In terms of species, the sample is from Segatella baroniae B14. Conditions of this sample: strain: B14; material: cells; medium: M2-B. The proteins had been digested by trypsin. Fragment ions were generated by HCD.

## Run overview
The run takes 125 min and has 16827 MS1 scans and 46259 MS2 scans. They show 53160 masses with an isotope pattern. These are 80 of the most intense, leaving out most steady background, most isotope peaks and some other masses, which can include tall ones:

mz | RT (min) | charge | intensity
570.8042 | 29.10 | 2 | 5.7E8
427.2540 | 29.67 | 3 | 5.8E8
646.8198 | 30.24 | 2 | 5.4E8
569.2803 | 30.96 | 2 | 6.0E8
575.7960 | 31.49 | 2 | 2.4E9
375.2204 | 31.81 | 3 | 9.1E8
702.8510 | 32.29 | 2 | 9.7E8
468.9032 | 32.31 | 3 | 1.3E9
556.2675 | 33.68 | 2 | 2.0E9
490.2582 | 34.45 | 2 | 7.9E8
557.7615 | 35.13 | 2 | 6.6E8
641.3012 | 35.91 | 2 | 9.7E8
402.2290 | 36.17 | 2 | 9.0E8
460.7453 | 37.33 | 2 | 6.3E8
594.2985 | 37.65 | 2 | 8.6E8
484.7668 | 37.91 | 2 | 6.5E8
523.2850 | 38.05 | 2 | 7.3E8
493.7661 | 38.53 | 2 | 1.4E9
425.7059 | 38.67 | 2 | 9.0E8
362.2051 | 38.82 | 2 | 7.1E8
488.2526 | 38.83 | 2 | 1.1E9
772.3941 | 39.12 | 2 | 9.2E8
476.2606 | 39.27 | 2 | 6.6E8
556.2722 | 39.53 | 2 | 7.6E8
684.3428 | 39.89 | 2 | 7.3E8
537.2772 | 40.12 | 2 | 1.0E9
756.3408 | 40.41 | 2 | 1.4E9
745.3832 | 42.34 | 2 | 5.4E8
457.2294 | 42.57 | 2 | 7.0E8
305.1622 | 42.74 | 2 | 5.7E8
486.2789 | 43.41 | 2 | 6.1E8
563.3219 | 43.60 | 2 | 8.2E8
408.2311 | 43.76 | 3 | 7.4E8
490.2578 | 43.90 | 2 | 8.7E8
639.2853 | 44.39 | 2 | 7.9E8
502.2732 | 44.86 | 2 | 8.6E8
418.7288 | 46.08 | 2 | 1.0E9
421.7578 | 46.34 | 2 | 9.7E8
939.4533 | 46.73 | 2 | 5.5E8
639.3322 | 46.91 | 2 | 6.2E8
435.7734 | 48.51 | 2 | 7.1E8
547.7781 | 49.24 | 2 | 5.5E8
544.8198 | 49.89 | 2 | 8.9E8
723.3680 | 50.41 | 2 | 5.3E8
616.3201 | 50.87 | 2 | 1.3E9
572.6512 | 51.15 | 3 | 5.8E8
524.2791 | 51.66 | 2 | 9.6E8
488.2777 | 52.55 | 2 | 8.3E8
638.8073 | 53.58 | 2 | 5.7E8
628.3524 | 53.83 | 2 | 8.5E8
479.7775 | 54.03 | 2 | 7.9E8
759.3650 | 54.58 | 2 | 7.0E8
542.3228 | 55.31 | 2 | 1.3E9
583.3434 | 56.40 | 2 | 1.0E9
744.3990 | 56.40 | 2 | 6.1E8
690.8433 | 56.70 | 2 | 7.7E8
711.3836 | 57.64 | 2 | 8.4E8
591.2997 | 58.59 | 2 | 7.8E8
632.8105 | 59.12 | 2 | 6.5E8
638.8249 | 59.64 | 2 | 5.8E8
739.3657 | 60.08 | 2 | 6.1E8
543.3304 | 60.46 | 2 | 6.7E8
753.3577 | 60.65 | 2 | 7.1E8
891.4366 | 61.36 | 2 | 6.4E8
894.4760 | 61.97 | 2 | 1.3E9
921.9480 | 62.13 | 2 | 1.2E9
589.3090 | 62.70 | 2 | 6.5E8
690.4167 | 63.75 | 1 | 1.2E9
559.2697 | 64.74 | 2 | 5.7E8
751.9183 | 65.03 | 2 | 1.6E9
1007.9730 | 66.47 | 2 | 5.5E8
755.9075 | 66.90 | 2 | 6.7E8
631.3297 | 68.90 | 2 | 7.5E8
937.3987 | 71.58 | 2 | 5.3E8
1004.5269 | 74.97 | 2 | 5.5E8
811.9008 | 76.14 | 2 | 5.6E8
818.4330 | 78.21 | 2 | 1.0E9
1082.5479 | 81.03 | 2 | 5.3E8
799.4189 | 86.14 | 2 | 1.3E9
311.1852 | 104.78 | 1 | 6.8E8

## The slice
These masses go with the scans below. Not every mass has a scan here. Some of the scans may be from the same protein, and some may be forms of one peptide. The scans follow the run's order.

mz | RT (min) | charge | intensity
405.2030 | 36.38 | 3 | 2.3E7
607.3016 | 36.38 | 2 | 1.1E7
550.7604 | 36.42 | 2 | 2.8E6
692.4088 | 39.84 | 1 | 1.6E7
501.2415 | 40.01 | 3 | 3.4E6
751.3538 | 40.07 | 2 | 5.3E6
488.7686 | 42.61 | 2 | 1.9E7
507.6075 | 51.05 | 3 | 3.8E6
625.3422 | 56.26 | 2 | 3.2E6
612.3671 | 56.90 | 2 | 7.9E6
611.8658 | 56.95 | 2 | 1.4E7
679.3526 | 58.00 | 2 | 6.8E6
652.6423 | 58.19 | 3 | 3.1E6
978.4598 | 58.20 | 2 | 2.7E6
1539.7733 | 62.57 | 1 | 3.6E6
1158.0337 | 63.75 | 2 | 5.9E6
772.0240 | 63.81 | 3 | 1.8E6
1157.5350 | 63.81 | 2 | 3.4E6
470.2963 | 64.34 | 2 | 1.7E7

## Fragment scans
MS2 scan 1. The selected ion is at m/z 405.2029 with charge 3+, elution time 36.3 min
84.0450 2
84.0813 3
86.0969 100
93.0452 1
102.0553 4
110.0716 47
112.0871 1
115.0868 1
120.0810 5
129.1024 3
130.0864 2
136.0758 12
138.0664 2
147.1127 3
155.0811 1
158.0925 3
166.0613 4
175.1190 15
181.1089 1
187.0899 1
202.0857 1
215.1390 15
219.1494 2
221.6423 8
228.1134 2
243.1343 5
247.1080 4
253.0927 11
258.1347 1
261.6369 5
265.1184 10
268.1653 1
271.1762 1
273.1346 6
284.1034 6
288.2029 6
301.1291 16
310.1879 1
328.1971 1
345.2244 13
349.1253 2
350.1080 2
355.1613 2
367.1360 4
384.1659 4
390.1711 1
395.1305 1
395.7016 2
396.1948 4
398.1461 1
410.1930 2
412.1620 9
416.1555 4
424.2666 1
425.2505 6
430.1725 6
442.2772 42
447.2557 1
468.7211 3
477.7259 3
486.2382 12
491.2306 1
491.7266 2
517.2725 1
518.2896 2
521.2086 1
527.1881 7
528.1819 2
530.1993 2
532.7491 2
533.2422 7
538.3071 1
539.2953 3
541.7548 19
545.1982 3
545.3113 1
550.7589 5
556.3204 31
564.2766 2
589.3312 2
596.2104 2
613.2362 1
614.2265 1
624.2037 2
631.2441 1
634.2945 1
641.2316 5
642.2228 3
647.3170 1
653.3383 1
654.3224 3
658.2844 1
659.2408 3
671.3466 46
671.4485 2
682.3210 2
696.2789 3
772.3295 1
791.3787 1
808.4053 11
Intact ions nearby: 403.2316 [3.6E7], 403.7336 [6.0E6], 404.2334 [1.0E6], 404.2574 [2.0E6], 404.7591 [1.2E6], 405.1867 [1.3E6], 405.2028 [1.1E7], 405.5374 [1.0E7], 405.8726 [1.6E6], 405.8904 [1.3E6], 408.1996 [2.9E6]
First choice: IEYHDNPGLR
Confidence in the match: high
From: Uncharacterized protein (PBR_0808, D8E0I3, Segatella baroniae)
Marked peaks: immonium E-H2O at 84.0450, immonium L/I at 86.0969, immonium E at 102.0553, immonium H at 110.0716, immonium R-NH3 at 112.0871, immonium Y at 136.0758, int PG at 155.0811, y1-NH3 at 158.0925, y1 at 175.1190, a2 at 215.1390, y4^2 at 221.6423, b2 at 243.1343, int HD at 253.0927, int PGL at 268.1653, y2-NH3 at 271.1762, int YH-CO at 273.1346, y2 at 288.2029, int YH at 301.1291, y3-NH3 at 328.1971, y3 at 345.2244, int HDN at 367.1360, y7-H2O^2 at 395.7016, y7-NH3^2 at 396.1948, int EYH-H2O at 412.1620, int YHD at 416.1555, y4-H2O at 424.2666, y4-NH3 at 425.2505, int EYH at 430.1725, y4 at 442.2772, y8-NH3^2 at 477.7259, y8^2 at 486.2382, int YHDN at 530.1993, y5-NH3 at 539.2953, y9-H2O^2 at 541.7548, int EYHD at 545.1982, y9^2 at 550.7589, y5 at 556.3204, y6-H2O at 653.3383, y6-NH3 at 654.3224, b5 at 658.2844, y6 at 671.3466, b6 at 772.3295, y7-NH3 at 791.3787, y7 at 808.4053

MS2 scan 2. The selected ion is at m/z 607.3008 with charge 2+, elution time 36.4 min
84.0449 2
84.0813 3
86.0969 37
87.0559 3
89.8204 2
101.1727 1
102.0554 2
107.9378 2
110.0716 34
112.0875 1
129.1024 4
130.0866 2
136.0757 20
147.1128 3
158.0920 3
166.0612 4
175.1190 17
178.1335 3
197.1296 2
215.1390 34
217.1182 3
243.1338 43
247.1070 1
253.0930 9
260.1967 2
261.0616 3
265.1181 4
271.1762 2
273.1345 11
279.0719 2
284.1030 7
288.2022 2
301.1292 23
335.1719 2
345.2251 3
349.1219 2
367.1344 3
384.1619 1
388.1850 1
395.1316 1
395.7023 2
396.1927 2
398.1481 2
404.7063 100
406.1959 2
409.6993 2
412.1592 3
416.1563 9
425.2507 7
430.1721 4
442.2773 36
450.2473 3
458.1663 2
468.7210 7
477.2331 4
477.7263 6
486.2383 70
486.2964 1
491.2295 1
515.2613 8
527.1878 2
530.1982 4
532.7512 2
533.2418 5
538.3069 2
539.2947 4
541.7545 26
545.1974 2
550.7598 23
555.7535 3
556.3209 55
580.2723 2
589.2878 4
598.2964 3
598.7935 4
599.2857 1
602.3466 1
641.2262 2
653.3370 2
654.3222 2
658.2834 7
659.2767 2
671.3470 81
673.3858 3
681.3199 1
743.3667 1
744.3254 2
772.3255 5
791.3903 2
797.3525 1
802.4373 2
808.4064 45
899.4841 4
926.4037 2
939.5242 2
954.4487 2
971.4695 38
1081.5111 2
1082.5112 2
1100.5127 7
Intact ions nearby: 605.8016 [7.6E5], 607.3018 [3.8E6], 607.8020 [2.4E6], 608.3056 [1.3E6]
Same neutral mass as scan 1, in a different charge state and at about the same time. Shared peaks include scan 1's y2, y3, y4, y5, y6, y7, y8^2 and y9^2.
First choice: IEYHDNPGLR
Confidence in the match: high
From: Uncharacterized protein (PBR_0808, D8E0I3, Segatella baroniae)
Marked peaks: immonium E-H2O at 84.0449, immonium L/I at 86.0969, immonium N at 87.0559, immonium E at 102.0554, immonium H at 110.0716, immonium R-NH3 at 112.0875, immonium Y at 136.0757, y1-NH3 at 158.0920, y1 at 175.1190, a2 at 215.1390, b2 at 243.1338, int HD at 253.0930, y2-NH3 at 271.1762, int YH-CO at 273.1345, y2 at 288.2022, int YH at 301.1292, y3 at 345.2251, int HDN at 367.1344, b3-H2O at 388.1850, y7-H2O^2 at 395.7023, y7-NH3^2 at 396.1927, y7^2 at 404.7063, b3 at 406.1959, int EYH-H2O at 412.1592, int YHD at 416.1563, y4-NH3 at 425.2507, int EYH at 430.1721, y4 at 442.2773, y8-H2O^2 at 477.2331, y8-NH3^2 at 477.7263, y8^2 at 486.2383, int YHDN at 530.1982, y5-NH3 at 539.2947, y9-H2O^2 at 541.7545, int EYHD at 545.1974, y9^2 at 550.7598, y5 at 556.3209, precursor-H2O^2 at 598.2964, precursor-NH3^2 at 598.7935, y6-H2O at 653.3370, y6-NH3 at 654.3222, b5 at 658.2834, y6 at 671.3470, b6 at 772.3255, y7 at 808.4064, b8 at 926.4037, y8-NH3 at 954.4487, y8 at 971.4695, y9-H2O at 1082.5112, y9 at 1100.5127

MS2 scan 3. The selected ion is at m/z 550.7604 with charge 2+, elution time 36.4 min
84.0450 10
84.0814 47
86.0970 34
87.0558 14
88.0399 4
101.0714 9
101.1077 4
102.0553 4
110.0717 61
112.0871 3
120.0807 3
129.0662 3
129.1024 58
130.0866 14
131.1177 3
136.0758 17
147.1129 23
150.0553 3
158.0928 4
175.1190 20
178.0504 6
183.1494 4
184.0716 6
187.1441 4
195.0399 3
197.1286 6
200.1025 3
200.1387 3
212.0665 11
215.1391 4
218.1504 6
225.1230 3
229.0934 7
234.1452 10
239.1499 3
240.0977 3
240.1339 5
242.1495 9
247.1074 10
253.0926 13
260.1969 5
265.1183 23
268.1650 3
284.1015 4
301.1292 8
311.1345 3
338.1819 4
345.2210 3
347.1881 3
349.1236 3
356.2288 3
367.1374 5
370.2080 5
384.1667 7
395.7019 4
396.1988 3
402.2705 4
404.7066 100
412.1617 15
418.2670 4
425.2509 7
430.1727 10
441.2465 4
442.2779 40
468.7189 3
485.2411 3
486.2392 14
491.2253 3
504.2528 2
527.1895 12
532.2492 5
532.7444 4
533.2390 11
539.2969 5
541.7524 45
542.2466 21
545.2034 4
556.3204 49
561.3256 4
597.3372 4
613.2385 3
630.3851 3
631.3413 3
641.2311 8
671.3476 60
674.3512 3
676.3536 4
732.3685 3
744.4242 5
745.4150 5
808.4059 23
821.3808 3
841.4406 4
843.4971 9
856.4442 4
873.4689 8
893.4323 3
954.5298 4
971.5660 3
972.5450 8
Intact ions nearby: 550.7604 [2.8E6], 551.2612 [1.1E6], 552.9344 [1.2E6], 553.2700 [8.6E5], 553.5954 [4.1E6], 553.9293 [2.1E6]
Compared with scan 1, this peptide measures about 113.08 Da lighter. Shared peaks include that scan's y1, y3, y4, y5, y6, y7 and y8^2. Moved by the same mass: scan 1's b5 to 545.2034 (b4 here).
First choice: EYHDNPGLR
Confidence in the match: high
From: Uncharacterized protein (PBR_0808, D8E0I3, Segatella baroniae)
Marked peaks: immonium E-H2O at 84.0450, immonium L/I at 86.0970, immonium N at 87.0558, immonium D at 88.0399, a1 at 102.0553, immonium H at 110.0717, immonium R-NH3 at 112.0871, immonium Y at 136.0758, y1-NH3 at 158.0928, y1 at 175.1190, int HD at 253.0926, a2 at 265.1183, int PGL at 268.1650, int YH at 301.1292, y3 at 345.2210, int HDN at 367.1374, y7-H2O^2 at 395.7019, y7^2 at 404.7066, b3-H2O at 412.1617, y4-NH3 at 425.2509, b3 at 430.1727, y4 at 442.2779, y8^2 at 486.2392, b4-H2O at 527.1895, y5-NH3 at 539.2969, precursor-H2O^2 at 541.7524, precursor-NH3^2 at 542.2466, b4 at 545.2034, y5 at 556.3204, b5-H2O at 641.2311, y6 at 671.3476, y7 at 808.4059

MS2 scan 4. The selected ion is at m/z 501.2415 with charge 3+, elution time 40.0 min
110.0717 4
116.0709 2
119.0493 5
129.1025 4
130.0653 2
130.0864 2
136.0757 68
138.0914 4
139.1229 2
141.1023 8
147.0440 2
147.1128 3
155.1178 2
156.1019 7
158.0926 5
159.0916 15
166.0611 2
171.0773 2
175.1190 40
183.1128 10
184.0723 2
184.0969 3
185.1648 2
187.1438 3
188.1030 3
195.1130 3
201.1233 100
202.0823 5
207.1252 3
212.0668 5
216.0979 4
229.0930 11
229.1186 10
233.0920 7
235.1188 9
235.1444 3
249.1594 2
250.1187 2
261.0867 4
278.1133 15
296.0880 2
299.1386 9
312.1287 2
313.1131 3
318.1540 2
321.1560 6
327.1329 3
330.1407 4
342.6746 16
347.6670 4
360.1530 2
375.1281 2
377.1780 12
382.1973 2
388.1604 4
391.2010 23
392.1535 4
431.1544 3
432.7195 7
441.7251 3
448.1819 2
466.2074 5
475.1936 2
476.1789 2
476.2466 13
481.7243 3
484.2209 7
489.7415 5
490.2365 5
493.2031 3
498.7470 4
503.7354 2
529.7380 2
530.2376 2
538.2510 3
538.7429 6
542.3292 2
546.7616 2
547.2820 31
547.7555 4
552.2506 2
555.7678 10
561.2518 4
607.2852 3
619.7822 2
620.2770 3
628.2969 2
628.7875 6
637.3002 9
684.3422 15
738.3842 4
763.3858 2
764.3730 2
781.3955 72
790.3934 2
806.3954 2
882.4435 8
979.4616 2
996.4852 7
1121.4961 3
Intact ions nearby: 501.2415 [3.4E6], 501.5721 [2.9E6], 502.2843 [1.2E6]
First choice: DLYNNTPHAVSDR
Confidence in the match: fairly high
From: Uncharacterized protein (PBR_0808, D8E0I3, Segatella baroniae)
Marked peaks: immonium H at 110.0717, immonium Y at 136.0757, y1-NH3 at 158.0926, y1 at 175.1190, int NT-CO at 188.1030, a2 at 201.1233, int PH-CO at 207.1252, int NT at 216.0979, int NN at 229.0930, b2 at 229.1186, int PH at 235.1188, int YN-CO at 250.1187, int YN at 278.1133, int NNT-H2O at 312.1287, int NNT at 330.1407, y6^2 at 342.6746, y3-NH3 at 360.1530, y3 at 377.1780, y7-H2O^2 at 382.1973, y7^2 at 391.2010, int YNN at 392.1535, y8-H2O^2 at 432.7195, y8^2 at 441.7251, y4 at 476.2466, y9-H2O^2 at 489.7415, y9-NH3^2 at 490.2365, int YNNT at 493.2031, y9^2 at 498.7470, y10-H2O^2 at 546.7616, y5 at 547.2820, y10^2 at 555.7678, int PHAVSD at 607.2852, y11-H2O^2 at 628.2969, y11-NH3^2 at 628.7875, y11^2 at 637.3002, y6 at 684.3422, y7-H2O at 763.3858, y7-NH3 at 764.3730, y7 at 781.3955, y8 at 882.4435, y9-NH3 at 979.4616, y9 at 996.4852

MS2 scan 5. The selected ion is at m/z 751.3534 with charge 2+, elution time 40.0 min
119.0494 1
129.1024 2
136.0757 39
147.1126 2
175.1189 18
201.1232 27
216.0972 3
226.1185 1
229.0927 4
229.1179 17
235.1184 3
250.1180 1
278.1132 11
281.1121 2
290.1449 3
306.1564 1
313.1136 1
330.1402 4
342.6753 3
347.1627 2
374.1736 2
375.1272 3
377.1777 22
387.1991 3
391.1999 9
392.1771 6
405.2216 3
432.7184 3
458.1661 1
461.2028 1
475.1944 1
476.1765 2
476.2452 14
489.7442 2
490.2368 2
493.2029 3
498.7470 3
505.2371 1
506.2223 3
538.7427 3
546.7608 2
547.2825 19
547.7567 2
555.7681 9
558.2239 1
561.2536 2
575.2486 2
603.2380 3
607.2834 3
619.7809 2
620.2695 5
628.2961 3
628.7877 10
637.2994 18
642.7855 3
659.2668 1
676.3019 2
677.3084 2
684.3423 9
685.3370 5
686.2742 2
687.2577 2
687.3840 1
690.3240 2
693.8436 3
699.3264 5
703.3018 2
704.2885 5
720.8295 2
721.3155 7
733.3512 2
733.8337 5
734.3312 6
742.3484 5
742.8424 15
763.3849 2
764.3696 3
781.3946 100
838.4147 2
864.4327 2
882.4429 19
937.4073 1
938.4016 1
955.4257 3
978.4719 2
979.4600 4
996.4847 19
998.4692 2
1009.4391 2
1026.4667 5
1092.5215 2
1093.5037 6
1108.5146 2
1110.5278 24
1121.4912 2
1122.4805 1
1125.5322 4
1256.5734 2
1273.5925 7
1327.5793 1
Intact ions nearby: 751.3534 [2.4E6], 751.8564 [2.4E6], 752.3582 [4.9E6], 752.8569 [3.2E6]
Same neutral mass as scan 4, in a different charge state and at about the same time. Shared peaks include scan 4's y6^2, y7, y7^2, y8, y9, y9^2, y10^2 and y11^2.
First choice: DLYNNTPHAVSDR
Confidence in the match: high
From: Uncharacterized protein (PBR_0808, D8E0I3, Segatella baroniae)
Marked peaks: immonium Y at 136.0757, y1 at 175.1189, a2 at 201.1232, int NT at 216.0972, int NN at 229.0927, b2 at 229.1179, int PH at 235.1184, int YN-CO at 250.1180, int YN at 278.1132, y2 at 290.1449, int PHA at 306.1564, int NNT at 330.1402, y6^2 at 342.6753, b3-H2O at 374.1736, y3 at 377.1777, y7^2 at 391.1999, b3 at 392.1771, int PHAV at 405.2216, y8-H2O^2 at 432.7184, y4 at 476.2452, y9-H2O^2 at 489.7442, y9-NH3^2 at 490.2368, int YNNT at 493.2029, y9^2 at 498.7470, int LYNN at 505.2371, b4 at 506.2223, y10-H2O^2 at 546.7608, y5 at 547.2825, y10^2 at 555.7681, b5-NH3 at 603.2380, int PHAVSD at 607.2834, b5 at 620.2695, y11-H2O^2 at 628.2961, y11-NH3^2 at 628.7877, y11^2 at 637.2994, y6 at 684.3423, y12^2 at 693.8436, b6-H2O at 703.3018, b6-NH3 at 704.2885, b6 at 721.3155, precursor-H2O^2 at 742.3484, precursor-NH3^2 at 742.8424, y7-H2O at 763.3849, y7-NH3 at 764.3696, y7 at 781.3946, y8-H2O at 864.4327, y8 at 882.4429, b8-H2O at 937.4073, b8-NH3 at 938.4016, b8 at 955.4257, y9-H2O at 978.4719, y9-NH3 at 979.4600, y9 at 996.4847, a9 at 998.4692, b9-NH3 at 1009.4391, b9 at 1026.4667, y10-H2O at 1092.5215, y10-NH3 at 1093.5037, b10-NH3 at 1108.5146, y10 at 1110.5278, b10 at 1125.5322, y11-NH3 at 1256.5734, y11 at 1273.5925, b12 at 1327.5793

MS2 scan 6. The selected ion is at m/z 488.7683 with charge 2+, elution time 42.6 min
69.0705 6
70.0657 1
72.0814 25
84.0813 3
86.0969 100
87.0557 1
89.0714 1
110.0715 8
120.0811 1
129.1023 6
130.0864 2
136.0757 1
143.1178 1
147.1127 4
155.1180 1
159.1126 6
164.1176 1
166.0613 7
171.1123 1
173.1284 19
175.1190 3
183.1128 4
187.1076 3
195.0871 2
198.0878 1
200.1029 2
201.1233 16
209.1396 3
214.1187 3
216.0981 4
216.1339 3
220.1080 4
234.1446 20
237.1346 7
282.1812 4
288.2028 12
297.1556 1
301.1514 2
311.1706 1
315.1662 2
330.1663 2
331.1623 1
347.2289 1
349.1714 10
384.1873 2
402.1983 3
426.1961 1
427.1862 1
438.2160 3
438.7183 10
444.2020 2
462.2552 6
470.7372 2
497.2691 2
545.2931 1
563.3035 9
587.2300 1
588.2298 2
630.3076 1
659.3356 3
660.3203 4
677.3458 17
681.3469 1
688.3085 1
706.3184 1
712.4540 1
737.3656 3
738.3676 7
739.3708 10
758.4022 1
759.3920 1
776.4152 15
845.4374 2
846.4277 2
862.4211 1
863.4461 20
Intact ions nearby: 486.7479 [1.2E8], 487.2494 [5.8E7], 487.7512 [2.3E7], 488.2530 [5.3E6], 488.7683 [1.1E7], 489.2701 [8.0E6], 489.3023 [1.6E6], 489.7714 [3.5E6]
First choice: ISVNTLDSK
Confidence in the match: high
From: Uncharacterized protein (PBR_0808, D8E0I3, Segatella baroniae)
Marked peaks: immonium V at 72.0814, immonium K-NH3 at 84.0813, immonium L/I at 86.0969, immonium N at 87.0557, y1-H2O at 129.1023, y1-NH3 at 130.0864, y1 at 147.1127, int SV-CO at 159.1126, a2 at 173.1284, b2-H2O at 183.1128, int SV at 187.1076, int NT-H2O at 198.0878, b2 at 201.1233, int VN at 214.1187, int NT at 216.0981, y2-H2O at 216.1339, y2 at 234.1446, b3-H2O at 282.1812, int VNT-H2O at 297.1556, int SVN at 301.1514, int VNT at 315.1662, int TLD at 330.1663, y3-H2O at 331.1623, y3 at 349.1714, int SVNT at 402.1983, y4 at 462.2552, b5-H2O at 497.2691, y5-H2O at 545.2931, y5 at 563.3035, y6-H2O at 659.3356, y6-NH3 at 660.3203, y6 at 677.3458, y7-H2O at 758.4022, y7-NH3 at 759.3920, y7 at 776.4152, y8-H2O at 845.4374, y8-NH3 at 846.4277, y8 at 863.4461

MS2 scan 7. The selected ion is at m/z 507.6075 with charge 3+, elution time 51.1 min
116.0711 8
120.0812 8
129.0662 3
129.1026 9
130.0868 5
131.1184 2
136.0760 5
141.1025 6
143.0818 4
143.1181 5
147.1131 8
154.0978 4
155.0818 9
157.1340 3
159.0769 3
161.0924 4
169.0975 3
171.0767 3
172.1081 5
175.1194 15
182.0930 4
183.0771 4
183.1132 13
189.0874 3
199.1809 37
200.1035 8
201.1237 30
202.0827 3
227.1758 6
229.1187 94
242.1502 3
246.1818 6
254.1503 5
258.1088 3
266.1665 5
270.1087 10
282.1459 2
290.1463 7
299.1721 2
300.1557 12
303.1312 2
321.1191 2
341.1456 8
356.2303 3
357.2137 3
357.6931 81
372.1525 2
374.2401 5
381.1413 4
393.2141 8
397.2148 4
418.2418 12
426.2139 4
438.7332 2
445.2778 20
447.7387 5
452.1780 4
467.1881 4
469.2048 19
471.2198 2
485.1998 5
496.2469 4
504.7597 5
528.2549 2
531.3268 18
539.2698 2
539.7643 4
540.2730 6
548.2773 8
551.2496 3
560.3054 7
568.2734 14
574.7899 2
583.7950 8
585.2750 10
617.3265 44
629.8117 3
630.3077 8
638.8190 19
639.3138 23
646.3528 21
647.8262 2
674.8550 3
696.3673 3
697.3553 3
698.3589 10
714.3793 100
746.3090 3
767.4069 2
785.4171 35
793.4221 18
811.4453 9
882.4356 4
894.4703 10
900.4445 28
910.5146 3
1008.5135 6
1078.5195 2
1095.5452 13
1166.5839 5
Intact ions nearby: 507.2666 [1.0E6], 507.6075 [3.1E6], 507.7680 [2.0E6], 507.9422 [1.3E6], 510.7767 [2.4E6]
First choice: LIQASNTFDIKDR
Confidence in the match: high
From: Uncharacterized protein (PBR_0808, D8E0I3, Segatella baroniae)
Marked peaks: immonium F at 120.0812, y1 at 175.1194, a2 at 199.1809, b2 at 227.1758, y4^2 at 266.1665, y2 at 290.1463, int SNT at 303.1312, int DIK at 357.2137, y6^2 at 397.2148, y3 at 418.2418, y7-H2O^2 at 438.7332, y7^2 at 447.7387, y8-NH3^2 at 496.2469, y8^2 at 504.7597, y4 at 531.3268, y9-H2O^2 at 539.2698, y9-NH3^2 at 539.7643, y9^2 at 548.2773, y10-H2O^2 at 574.7899, y10^2 at 583.7950, y11-H2O^2 at 638.8190, y11-NH3^2 at 639.3138, y5 at 646.3528, y11^2 at 647.8262, y6 at 793.4221, y7 at 894.4703, y8 at 1008.5135, y9-NH3 at 1078.5195, y9 at 1095.5452, y10 at 1166.5839
Looks chimeric with: STGAEYVILGHSER (3+), giving b2 at 189.0874, y4 at 528.2549, y5 at 585.2750, y6 at 698.3589, y7 at 811.4453, y8 at 910.5146

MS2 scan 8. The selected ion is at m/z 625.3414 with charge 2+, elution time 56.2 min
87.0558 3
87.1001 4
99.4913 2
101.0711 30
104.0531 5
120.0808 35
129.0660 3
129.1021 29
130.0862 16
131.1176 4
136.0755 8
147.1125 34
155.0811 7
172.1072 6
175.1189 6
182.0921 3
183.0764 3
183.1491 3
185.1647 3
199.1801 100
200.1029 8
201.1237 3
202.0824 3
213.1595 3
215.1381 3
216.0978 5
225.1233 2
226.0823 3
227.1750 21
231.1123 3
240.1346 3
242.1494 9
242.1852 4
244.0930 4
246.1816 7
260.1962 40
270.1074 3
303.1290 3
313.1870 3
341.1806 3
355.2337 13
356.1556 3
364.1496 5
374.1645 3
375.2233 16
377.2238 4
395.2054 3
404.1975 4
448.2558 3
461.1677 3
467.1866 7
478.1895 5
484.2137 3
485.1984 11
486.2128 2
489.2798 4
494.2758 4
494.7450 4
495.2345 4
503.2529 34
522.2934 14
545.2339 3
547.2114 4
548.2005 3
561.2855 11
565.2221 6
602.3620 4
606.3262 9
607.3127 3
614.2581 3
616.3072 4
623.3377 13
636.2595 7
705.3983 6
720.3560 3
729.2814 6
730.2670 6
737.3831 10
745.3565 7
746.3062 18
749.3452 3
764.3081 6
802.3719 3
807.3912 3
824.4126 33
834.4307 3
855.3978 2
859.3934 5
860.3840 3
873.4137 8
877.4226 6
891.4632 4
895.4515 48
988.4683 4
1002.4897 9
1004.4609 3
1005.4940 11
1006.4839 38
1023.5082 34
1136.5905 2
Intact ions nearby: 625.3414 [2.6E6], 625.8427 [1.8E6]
Compared with scan 7, the neutral mass is about 271.13 Da lighter. Recurring here: scan 7's b2. Moved by the same mass: that scan's y3 to 147.1125 (y1 here), y4 to 260.1962 (y2 here), y5 to 375.2233 (y3 here), y6 to 522.2934 (y4 here), y7 to 623.3377 (y5 here).
First choice: LIQASNTFDIK
Confidence in the match: high
From: Uncharacterized protein (PBR_0808, D8E0I3, Segatella baroniae)
Marked peaks: immonium N at 87.0558, immonium Q at 101.0711, immonium F at 120.0808, y1-H2O at 129.1021, y1-NH3 at 130.0862, y1 at 147.1125, int QA-CO at 172.1072, a2 at 199.1801, int QA at 200.1029, int SN at 202.0824, int NT at 216.0978, b2 at 227.1750, int IQ at 242.1494, y2-H2O at 242.1852, y2 at 260.1962, int SNT at 303.1290, int IQA at 313.1870, b3 at 355.2337, int TFD at 364.1496, int ASNT at 374.1645, y3 at 375.2233, y7-NH3^2 at 404.1975, int NTFD at 478.1895, y9-H2O^2 at 503.2529, y4 at 522.2934, y5 at 623.3377, y6-NH3 at 720.3560, y6 at 737.3831, y7-NH3 at 807.3912, y7 at 824.4126, y8 at 895.4515, y9-H2O at 1005.4940, y9-NH3 at 1006.4839, y9 at 1023.5082, y10 at 1136.5905

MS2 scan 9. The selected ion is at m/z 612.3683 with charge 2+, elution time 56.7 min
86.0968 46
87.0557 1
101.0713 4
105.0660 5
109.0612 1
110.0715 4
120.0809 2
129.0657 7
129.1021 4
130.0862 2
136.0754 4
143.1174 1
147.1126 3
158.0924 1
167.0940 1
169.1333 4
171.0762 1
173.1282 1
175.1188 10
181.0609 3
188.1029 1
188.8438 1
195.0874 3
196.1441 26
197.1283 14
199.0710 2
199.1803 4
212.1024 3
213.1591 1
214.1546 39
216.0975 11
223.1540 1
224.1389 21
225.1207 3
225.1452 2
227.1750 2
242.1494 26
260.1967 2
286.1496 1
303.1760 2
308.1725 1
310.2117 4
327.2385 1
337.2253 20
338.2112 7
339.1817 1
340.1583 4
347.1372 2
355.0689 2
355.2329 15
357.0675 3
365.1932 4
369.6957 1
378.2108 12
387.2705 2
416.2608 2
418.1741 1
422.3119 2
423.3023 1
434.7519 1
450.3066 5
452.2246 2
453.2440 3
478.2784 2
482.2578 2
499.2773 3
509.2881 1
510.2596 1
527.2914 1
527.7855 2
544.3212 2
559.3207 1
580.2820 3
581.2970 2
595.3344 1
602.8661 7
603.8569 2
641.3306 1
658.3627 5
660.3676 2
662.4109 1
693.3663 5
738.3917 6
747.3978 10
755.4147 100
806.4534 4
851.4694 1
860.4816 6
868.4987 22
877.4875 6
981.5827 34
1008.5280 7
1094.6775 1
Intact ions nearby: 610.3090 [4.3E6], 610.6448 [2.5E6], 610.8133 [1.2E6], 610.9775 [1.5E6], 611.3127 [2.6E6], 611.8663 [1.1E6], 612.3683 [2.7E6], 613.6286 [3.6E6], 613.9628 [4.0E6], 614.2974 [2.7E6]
First choice: QIIIPNQLQR isolated at M+1
Confidence in the match: high
From: Uncharacterized protein (PBR_0808, D8E0I3, Segatella baroniae)
Marked peaks: immonium L/I at 86.0968, immonium N at 87.0557, a1 at 101.0713, y1-NH3 at 158.0924, y1 at 175.1188, int II-CO at 199.1803, int PN at 212.1024, a2 at 214.1546, b2-H2O at 224.1389, b2-NH3 at 225.1207, int II at 227.1750, b2 at 242.1494, y2-NH3 at 286.1496, y2 at 303.1760, a3 at 327.2385, b3-H2O at 337.2253, int PNQ at 340.1583, b3 at 355.2329, y6-NH3^2 at 369.6957, y6^2 at 378.2108, y3 at 416.2608, y7^2 at 434.7519, b4-H2O at 450.3066, int IPNQ at 453.2440, y4-NH3 at 527.2914, y4 at 544.3212, precursor-H2O^2 at 602.8661, y5-NH3 at 641.3306, y5 at 658.3627, y6-NH3 at 738.3917, y6 at 755.4147, y7-NH3 at 851.4694, y7 at 868.4987, y8 at 981.5827

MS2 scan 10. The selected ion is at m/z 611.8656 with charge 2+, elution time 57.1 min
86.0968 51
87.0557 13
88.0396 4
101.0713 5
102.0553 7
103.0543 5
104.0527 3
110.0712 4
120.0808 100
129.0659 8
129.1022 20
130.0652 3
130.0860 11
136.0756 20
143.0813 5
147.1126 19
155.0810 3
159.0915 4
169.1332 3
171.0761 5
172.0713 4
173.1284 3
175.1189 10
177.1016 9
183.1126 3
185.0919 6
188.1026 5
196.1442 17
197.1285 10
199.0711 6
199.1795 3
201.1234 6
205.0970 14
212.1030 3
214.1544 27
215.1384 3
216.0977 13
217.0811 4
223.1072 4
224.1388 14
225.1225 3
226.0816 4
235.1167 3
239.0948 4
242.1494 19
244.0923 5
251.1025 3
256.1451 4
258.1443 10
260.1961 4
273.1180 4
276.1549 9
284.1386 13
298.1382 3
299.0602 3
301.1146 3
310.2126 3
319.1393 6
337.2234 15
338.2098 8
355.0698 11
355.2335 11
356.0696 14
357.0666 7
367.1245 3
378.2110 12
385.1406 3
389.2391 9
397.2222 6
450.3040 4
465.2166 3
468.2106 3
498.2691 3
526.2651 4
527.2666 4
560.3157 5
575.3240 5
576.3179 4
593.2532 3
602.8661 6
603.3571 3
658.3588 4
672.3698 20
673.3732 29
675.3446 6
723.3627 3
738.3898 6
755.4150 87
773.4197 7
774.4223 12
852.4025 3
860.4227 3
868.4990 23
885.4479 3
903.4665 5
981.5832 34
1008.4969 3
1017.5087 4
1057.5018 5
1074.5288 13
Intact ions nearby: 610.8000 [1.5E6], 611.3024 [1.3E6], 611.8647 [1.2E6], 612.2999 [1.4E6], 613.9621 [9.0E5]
First choice: QIIIPNQLQR
Confidence in the match: fairly high
From: Uncharacterized protein (PBR_0808, D8E0I3, Segatella baroniae)
Marked peaks: immonium L/I at 86.0968, immonium N at 87.0557, a1 at 101.0713, y1 at 175.1189, a2 at 214.1544, b2-H2O at 224.1388, b2-NH3 at 225.1225, b2 at 242.1494, b3-H2O at 337.2234, b3-NH3 at 338.2098, b3 at 355.2335, y6^2 at 378.2110, b4-H2O at 450.3040, precursor-H2O^2 at 602.8661, precursor-NH3^2 at 603.3571, y5 at 658.3588, y6-NH3 at 738.3898, y6 at 755.4150, y7 at 868.4990, y8 at 981.5832
Looks chimeric with: FGNETPWIEK (2+), giving y1 at 147.1126, b2 at 205.0970, y2 at 276.1549, b3 at 319.1393, y3 at 389.2391, y5 at 672.3698, y6 at 773.4197

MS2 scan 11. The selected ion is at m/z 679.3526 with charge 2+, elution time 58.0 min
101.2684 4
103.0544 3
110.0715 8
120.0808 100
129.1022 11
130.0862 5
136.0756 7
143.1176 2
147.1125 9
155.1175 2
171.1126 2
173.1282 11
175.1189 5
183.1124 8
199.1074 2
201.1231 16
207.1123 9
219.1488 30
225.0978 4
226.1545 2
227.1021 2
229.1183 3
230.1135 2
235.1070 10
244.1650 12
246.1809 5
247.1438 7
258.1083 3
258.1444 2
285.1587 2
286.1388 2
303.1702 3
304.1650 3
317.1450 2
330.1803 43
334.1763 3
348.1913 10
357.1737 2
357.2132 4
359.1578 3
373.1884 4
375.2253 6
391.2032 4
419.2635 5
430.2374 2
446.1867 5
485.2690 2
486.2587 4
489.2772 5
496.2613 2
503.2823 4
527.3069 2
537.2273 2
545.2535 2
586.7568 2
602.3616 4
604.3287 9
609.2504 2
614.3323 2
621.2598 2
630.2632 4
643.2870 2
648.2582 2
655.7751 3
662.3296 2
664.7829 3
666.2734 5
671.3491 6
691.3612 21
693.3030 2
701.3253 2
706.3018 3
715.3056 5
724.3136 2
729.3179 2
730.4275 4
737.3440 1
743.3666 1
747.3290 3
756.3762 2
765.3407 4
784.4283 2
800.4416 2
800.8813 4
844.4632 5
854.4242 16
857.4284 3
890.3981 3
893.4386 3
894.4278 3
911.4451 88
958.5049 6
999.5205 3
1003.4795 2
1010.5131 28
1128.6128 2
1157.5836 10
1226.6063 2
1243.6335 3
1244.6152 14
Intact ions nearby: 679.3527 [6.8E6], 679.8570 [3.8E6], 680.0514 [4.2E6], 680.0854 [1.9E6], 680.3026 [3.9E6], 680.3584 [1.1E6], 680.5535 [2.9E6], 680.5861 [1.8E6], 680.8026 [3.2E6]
First choice: ISFVGYSTQEVK
Confidence in the match: high
From: Uncharacterized protein (PBR_0808, D8E0I3, Segatella baroniae)
Marked peaks: immonium F at 120.0808, y1-H2O at 129.1022, y1-NH3 at 130.0862, immonium Y at 136.0756, y1 at 147.1125, a2 at 173.1282, b2-H2O at 183.1124, b2 at 201.1231, int SF-CO at 207.1123, int FV-CO at 219.1488, int EV at 229.1183, int TQ at 230.1135, int SF at 235.1070, y2 at 246.1809, int FV at 247.1438, int QE at 258.1083, int FVG at 304.1650, int STQ at 317.1450, b3-H2O at 330.1803, int SFV at 334.1763, b3 at 348.1913, int QEV at 357.1737, y3-H2O at 357.2132, int TQE at 359.1578, y3 at 375.2253, int STQE at 446.1867, y4-H2O at 485.2690, y4-NH3 at 486.2587, y4 at 503.2823, y5 at 604.3287, y6 at 691.3612, y7 at 854.4242, y8-H2O at 893.4386, y8-NH3 at 894.4278, y8 at 911.4451, y9 at 1010.5131, y10 at 1157.5836, y11-H2O at 1226.6063, y11 at 1244.6152
Looks chimeric with: FKDVNNDGIIDENDKTNIGSPWPK (4+), giving y2 at 244.1650, y5 at 614.3323, y6 at 671.3491, b8 at 890.3981, y9 at 999.5205, b9 at 1003.4795

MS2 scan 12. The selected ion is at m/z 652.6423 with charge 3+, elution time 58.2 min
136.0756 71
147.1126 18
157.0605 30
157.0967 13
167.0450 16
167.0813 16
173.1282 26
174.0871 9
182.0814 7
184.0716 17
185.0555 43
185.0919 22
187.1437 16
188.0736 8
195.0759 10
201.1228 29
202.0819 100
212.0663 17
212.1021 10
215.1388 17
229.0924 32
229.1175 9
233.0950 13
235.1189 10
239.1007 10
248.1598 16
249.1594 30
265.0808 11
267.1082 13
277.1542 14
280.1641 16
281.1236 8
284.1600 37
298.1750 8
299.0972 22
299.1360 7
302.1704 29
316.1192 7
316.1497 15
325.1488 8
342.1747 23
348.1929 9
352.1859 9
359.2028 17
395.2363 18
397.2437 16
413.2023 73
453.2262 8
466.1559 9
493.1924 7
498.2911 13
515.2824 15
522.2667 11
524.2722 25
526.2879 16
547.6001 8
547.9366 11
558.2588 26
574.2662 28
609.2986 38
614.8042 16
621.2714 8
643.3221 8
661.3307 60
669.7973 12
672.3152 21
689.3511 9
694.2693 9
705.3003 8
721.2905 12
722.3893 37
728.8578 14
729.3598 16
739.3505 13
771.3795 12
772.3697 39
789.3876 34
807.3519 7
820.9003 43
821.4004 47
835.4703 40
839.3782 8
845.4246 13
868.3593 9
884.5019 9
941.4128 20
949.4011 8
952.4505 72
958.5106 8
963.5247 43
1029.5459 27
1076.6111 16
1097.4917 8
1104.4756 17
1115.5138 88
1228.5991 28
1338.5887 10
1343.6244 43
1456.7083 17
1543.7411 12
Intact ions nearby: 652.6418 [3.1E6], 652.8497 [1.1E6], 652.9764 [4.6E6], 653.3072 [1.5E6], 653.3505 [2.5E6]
First choice: SNNPSLDIYYQHEFTK
Confidence in the match: high
From: Uncharacterized protein (PBR_0808, D8E0I3, Segatella baroniae)
Marked peaks: immonium Y at 136.0756, y1 at 147.1126, int PS-CO at 157.0967, int PS-H2O at 167.0813, int SL-CO at 173.1282, a2 at 174.0871, b2-H2O at 184.0716, b2-NH3 at 185.0555, int PS at 185.0919, int SL at 201.1228, b2 at 202.0819, int NP at 212.1021, int NN at 229.0924, int LD at 229.1175, y2 at 248.1598, int IY-CO at 249.1594, int HE at 267.1082, int IY at 277.1542, int PSL-H2O at 280.1641, int NPS-H2O at 281.1236, int PSL at 298.1750, b3-NH3 at 299.0972, int NPS at 299.1360, int SLD at 316.1497, int PSLD at 413.2023, y4 at 524.2722, int PSLDI at 526.2879, y13^3 at 547.6001, y13^3 iso1 at 547.9366, y8^2 at 558.2588, y9^2 at 614.8042, y5-H2O at 643.3221, y5 at 661.3307, y10^2 at 672.3152, int PSLDIY at 689.3511, y11^2 at 728.8578, y11^2 iso1 at 729.3598, y6-H2O at 771.3795, y12^2 at 772.3697, y6 at 789.3876, y13^2 at 820.9003, y13^2 iso1 at 821.4004, y7 at 952.4505, y8 at 1115.5138, y9 at 1228.5991, y10 at 1343.6244, y11 at 1456.7083, y12 at 1543.7411
Looks chimeric with: MEQDLPHYSDANFTMR (3+), giving y6 at 739.3505, y8 at 941.4128, y9 at 1104.4756, y11 at 1338.5887

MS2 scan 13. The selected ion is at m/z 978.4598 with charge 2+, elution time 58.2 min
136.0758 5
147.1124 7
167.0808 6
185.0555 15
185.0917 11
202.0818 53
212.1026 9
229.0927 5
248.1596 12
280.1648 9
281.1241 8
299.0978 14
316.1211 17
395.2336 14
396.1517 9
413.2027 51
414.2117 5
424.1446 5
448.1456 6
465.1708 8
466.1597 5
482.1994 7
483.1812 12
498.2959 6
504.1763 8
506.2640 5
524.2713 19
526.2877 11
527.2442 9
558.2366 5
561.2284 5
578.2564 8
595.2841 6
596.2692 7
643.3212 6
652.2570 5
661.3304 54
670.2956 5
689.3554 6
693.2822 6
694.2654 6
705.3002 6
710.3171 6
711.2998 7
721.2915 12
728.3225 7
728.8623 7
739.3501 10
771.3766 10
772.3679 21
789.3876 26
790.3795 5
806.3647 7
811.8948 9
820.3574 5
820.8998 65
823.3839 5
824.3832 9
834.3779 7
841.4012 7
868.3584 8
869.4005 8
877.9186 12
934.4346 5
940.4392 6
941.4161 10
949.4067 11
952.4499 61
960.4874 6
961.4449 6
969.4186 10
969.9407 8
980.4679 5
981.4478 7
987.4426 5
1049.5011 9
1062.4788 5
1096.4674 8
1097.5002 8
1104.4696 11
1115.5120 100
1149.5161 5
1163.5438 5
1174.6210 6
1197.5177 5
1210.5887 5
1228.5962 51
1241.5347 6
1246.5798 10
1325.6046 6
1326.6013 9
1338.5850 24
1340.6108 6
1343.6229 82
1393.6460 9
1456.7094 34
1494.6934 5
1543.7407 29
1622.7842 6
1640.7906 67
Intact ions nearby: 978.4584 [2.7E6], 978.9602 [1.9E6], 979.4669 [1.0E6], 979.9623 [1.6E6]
Same neutral mass as scan 12, at another charge and at about the same time. The peaks in common include scan 12's y8, y9, y10, y11, y11^2, y12, y12^2 and y13^2.
First choice: SNNPSLDIYYQHEFTK
Confidence in the match: high
From: Uncharacterized protein (PBR_0808, D8E0I3, Segatella baroniae)
Marked peaks: immonium Y at 136.0758, y1 at 147.1124, int PS-H2O at 167.0808, b2-NH3 at 185.0555, int PS at 185.0917, b2 at 202.0818, int NP at 212.1026, int NN at 229.0927, y2 at 248.1596, b3-NH3 at 299.0978, b3 at 316.1211, b4-NH3 at 396.1517, int PSLD at 413.2027, b5-H2O at 482.1994, b5-NH3 at 483.1812, y4-H2O at 506.2640, y4 at 524.2713, int PSLDI at 526.2877, b6-H2O at 595.2841, b6-NH3 at 596.2692, y5-H2O at 643.3212, y5 at 661.3304, b7 at 728.3225, y11^2 at 728.8623, y6-H2O at 771.3766, y12^2 at 772.3679, y6 at 789.3876, y13-H2O^2 at 811.8948, y13^2 at 820.8998, b8-NH3 at 824.3832, b8 at 841.4012, y14-NH3^2 at 869.4005, y14^2 at 877.9186, y7-H2O at 934.4346, y7 at 952.4499, precursor-NH3^2 at 969.9407, b9-NH3 at 987.4426, y8-H2O at 1097.5002, y8 at 1115.5120, b10-H2O at 1149.5161, y9-H2O at 1210.5887, y9 at 1228.5962, y10-H2O at 1325.6046, y10-NH3 at 1326.6013, y10 at 1343.6229, y11 at 1456.7094, y12 at 1543.7407, y13-H2O at 1622.7842, y13 at 1640.7906
Looks chimeric with: MEQDLPHYSDANFTMR (2+), giving b4 at 504.1763, y6 at 739.3501, y8 at 941.4161, y9 at 1104.4696, y10 at 1241.5347, y11 at 1338.5850

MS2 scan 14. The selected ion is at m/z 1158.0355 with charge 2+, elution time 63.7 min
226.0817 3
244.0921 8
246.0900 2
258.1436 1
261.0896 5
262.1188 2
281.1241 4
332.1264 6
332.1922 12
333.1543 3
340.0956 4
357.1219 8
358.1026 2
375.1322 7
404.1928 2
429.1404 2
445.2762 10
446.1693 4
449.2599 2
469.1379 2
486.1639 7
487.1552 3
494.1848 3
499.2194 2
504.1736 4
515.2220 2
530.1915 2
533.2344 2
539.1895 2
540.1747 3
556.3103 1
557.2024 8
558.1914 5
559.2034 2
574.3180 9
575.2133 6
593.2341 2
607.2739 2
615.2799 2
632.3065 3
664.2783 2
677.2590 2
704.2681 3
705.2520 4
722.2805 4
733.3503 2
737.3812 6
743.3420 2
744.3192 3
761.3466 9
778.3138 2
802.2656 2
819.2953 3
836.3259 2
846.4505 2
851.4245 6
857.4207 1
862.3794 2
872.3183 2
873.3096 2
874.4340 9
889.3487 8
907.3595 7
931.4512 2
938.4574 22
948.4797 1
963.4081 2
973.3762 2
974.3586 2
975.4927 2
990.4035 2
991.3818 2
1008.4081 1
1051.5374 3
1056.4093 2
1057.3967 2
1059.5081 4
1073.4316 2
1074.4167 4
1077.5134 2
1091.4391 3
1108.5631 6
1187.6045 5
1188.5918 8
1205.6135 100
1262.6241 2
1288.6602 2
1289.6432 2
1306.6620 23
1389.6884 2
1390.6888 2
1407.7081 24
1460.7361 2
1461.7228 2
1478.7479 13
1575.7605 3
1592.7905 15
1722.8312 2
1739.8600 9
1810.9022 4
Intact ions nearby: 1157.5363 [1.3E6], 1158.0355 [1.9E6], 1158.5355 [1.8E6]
First choice: ENMEAFNATTPGISNYEIGQK isolated at M+1
Confidence in the match: high
From: Uncharacterized protein (PBR_0808, D8E0I3, Segatella baroniae)
Marked peaks: b2-H2O at 226.0817, b2 at 244.0921, int NM at 246.0900, y2-NH3 at 258.1436, int ME at 261.0896, int FN at 262.1188, int MEA at 332.1264, y3 at 332.1922, int AFN at 333.1543, b3-H2O at 357.1219, b3-NH3 at 358.1026, b3 at 375.1322, int AFNA at 404.1928, y4 at 445.2762, int NMEA at 446.1693, b4-H2O at 486.1639, int SNYE at 494.1848, b4 at 504.1736, y5-H2O at 556.3103, b5-H2O at 557.2024, b5-NH3 at 558.1914, y5 at 574.3180, b5 at 575.2133, int PGISNY at 632.3065, b6-H2O at 704.2681, b6-NH3 at 705.2520, b6 at 722.2805, y6 at 737.3812, b7-NH3 at 819.2953, b7 at 836.3259, y7 at 851.4245, b8-H2O at 889.3487, b8 at 907.3595, y8 at 938.4574, b9-H2O at 990.4035, b9-NH3 at 991.3818, b9 at 1008.4081, y9 at 1051.5374, b10-H2O at 1091.4391, y10 at 1108.5631, y11-H2O at 1187.6045, y11-NH3 at 1188.5918, y11 at 1205.6135, y12-H2O at 1288.6602, y12-NH3 at 1289.6432, y12 at 1306.6620, y13-H2O at 1389.6884, y13-NH3 at 1390.6888, y13 at 1407.7081, y14-H2O at 1460.7361, y14-NH3 at 1461.7228, y14 at 1478.7479, y15-NH3 at 1575.7605, y15 at 1592.7905, y16-NH3 at 1722.8312, y16 at 1739.8600, y17 at 1810.9022

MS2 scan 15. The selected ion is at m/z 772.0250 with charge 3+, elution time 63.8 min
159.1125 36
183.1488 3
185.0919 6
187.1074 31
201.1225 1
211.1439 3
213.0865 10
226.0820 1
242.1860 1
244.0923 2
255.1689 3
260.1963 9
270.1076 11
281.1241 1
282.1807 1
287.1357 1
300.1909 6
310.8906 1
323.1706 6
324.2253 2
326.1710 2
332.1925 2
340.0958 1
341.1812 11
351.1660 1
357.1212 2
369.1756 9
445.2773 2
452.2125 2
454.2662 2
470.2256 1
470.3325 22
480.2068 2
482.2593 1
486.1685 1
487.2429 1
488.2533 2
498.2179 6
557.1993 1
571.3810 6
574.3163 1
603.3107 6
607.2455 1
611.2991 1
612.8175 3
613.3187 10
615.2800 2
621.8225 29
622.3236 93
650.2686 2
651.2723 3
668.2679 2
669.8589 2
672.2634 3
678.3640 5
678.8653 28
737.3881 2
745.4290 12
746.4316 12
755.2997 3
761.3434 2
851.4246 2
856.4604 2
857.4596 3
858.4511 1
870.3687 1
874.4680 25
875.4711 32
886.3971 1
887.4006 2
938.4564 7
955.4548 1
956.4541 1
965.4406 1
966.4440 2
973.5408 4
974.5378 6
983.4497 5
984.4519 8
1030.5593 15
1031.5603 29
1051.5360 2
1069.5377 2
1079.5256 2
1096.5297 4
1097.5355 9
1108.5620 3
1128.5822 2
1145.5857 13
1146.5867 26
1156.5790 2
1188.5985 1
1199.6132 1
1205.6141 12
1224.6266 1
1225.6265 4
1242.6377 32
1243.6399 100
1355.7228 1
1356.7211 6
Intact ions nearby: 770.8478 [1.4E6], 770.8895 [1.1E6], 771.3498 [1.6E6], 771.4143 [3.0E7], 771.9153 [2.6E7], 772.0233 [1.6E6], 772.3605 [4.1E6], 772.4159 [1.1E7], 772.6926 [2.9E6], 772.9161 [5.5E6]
First choice: ENMEAFNATTPGISNYEIGQK
Confidence in the match: fairly high
From: Uncharacterized protein (PBR_0808, D8E0I3, Segatella baroniae)
Marked peaks: b2-H2O at 226.0820, b2 at 244.0923, y3 at 332.1925, b3-H2O at 357.1212, y4 at 445.2773, b4-H2O at 486.1685, b5-H2O at 557.1993, y5 at 574.3163, y11^2 at 603.3107, y6 at 737.3881, y7 at 851.4246, y8 at 938.4564, y9 at 1051.5360, y10 at 1108.5620, y11-NH3 at 1188.5985, y11 at 1205.6141

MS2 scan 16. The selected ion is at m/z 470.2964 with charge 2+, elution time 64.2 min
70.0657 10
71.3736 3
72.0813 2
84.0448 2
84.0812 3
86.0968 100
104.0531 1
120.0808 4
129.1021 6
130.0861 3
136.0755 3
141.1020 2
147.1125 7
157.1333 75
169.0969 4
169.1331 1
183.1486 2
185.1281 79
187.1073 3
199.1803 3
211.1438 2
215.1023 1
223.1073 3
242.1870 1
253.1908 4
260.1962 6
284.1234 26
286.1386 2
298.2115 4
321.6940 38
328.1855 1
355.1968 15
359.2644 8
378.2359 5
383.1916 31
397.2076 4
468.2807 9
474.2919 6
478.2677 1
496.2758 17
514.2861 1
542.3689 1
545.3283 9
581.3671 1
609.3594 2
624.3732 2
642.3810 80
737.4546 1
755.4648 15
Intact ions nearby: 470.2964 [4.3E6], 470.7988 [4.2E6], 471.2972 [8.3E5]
First choice: ALLPADVLK
Confidence in the match: high
From: Uncharacterized protein (PBR_0808, D8E0I3, Segatella baroniae)
Marked peaks: immonium P at 70.0657, immonium V at 72.0813, immonium K-NH3 at 84.0812, immonium L/I at 86.0968, y1-H2O at 129.1021, y1-NH3 at 130.0861, int PA-CO at 141.1020, y1 at 147.1125, a2 at 157.1333, int PA at 169.0969, int LP-CO at 183.1486, b2 at 185.1281, int DV-CO at 187.1073, int LP at 211.1438, int DV at 215.1023, y2-H2O at 242.1870, y2 at 260.1962, int PAD at 284.1234, int ADV at 286.1386, b3 at 298.2115, y6^2 at 321.6940, int DVL at 328.1855, y3 at 359.2644, y7^2 at 378.2359, int PADV at 383.1916, int LPAD at 397.2076, y4 at 474.2919, int PADVL at 496.2758, y5 at 545.3283, y6-H2O at 624.3732, y6 at 642.3810, y7-H2O at 737.4546, y7 at 755.4648

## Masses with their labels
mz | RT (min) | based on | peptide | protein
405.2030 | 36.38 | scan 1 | IEYHDNPGLR | Uncharacterized protein (D8E0I3)
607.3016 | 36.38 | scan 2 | IEYHDNPGLR | Uncharacterized protein (D8E0I3)
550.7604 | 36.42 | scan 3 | EYHDNPGLR | Uncharacterized protein (D8E0I3)
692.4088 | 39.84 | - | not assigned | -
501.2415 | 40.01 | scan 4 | DLYNNTPHAVSDR | Uncharacterized protein (D8E0I3)
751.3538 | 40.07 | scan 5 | DLYNNTPHAVSDR | Uncharacterized protein (D8E0I3)
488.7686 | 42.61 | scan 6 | ISVNTLDSK | Uncharacterized protein (D8E0I3)
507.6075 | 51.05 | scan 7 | LIQASNTFDIKDR | Uncharacterized protein (D8E0I3)
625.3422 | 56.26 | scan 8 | LIQASNTFDIK | Uncharacterized protein (D8E0I3)
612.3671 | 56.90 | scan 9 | QIIIPNQLQR isolated at M+1 | Uncharacterized protein (D8E0I3)
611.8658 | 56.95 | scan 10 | QIIIPNQLQR | Uncharacterized protein (D8E0I3)
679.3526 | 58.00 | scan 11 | ISFVGYSTQEVK | Uncharacterized protein (D8E0I3)
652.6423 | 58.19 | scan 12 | SNNPSLDIYYQHEFTK | Uncharacterized protein (D8E0I3)
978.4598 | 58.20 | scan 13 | SNNPSLDIYYQHEFTK | Uncharacterized protein (D8E0I3)
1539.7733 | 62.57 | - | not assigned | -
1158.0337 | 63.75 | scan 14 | ENMEAFNATTPGISNYEIGQK isolated at M+1 | Uncharacterized protein (D8E0I3)
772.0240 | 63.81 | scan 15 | ENMEAFNATTPGISNYEIGQK | Uncharacterized protein (D8E0I3)
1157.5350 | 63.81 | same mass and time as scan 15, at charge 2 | ENMEAFNATTPGISNYEIGQK | Uncharacterized protein (D8E0I3)
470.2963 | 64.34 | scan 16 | ALLPADVLK | Uncharacterized protein (D8E0I3)

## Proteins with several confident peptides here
- Scans 1, 2, 3, 4, 5, 6, 7, 8, 9, 10, 11, 12, 13, 14, 15 and 16: 11 peptides of Uncharacterized protein (PBR_0808, D8E0I3, Segatella baroniae). These scans cover residues 74-85, 124-133, 151-159, 184-202, 268-288, 317-329, 333-345 and 350-365 of its 764 residues.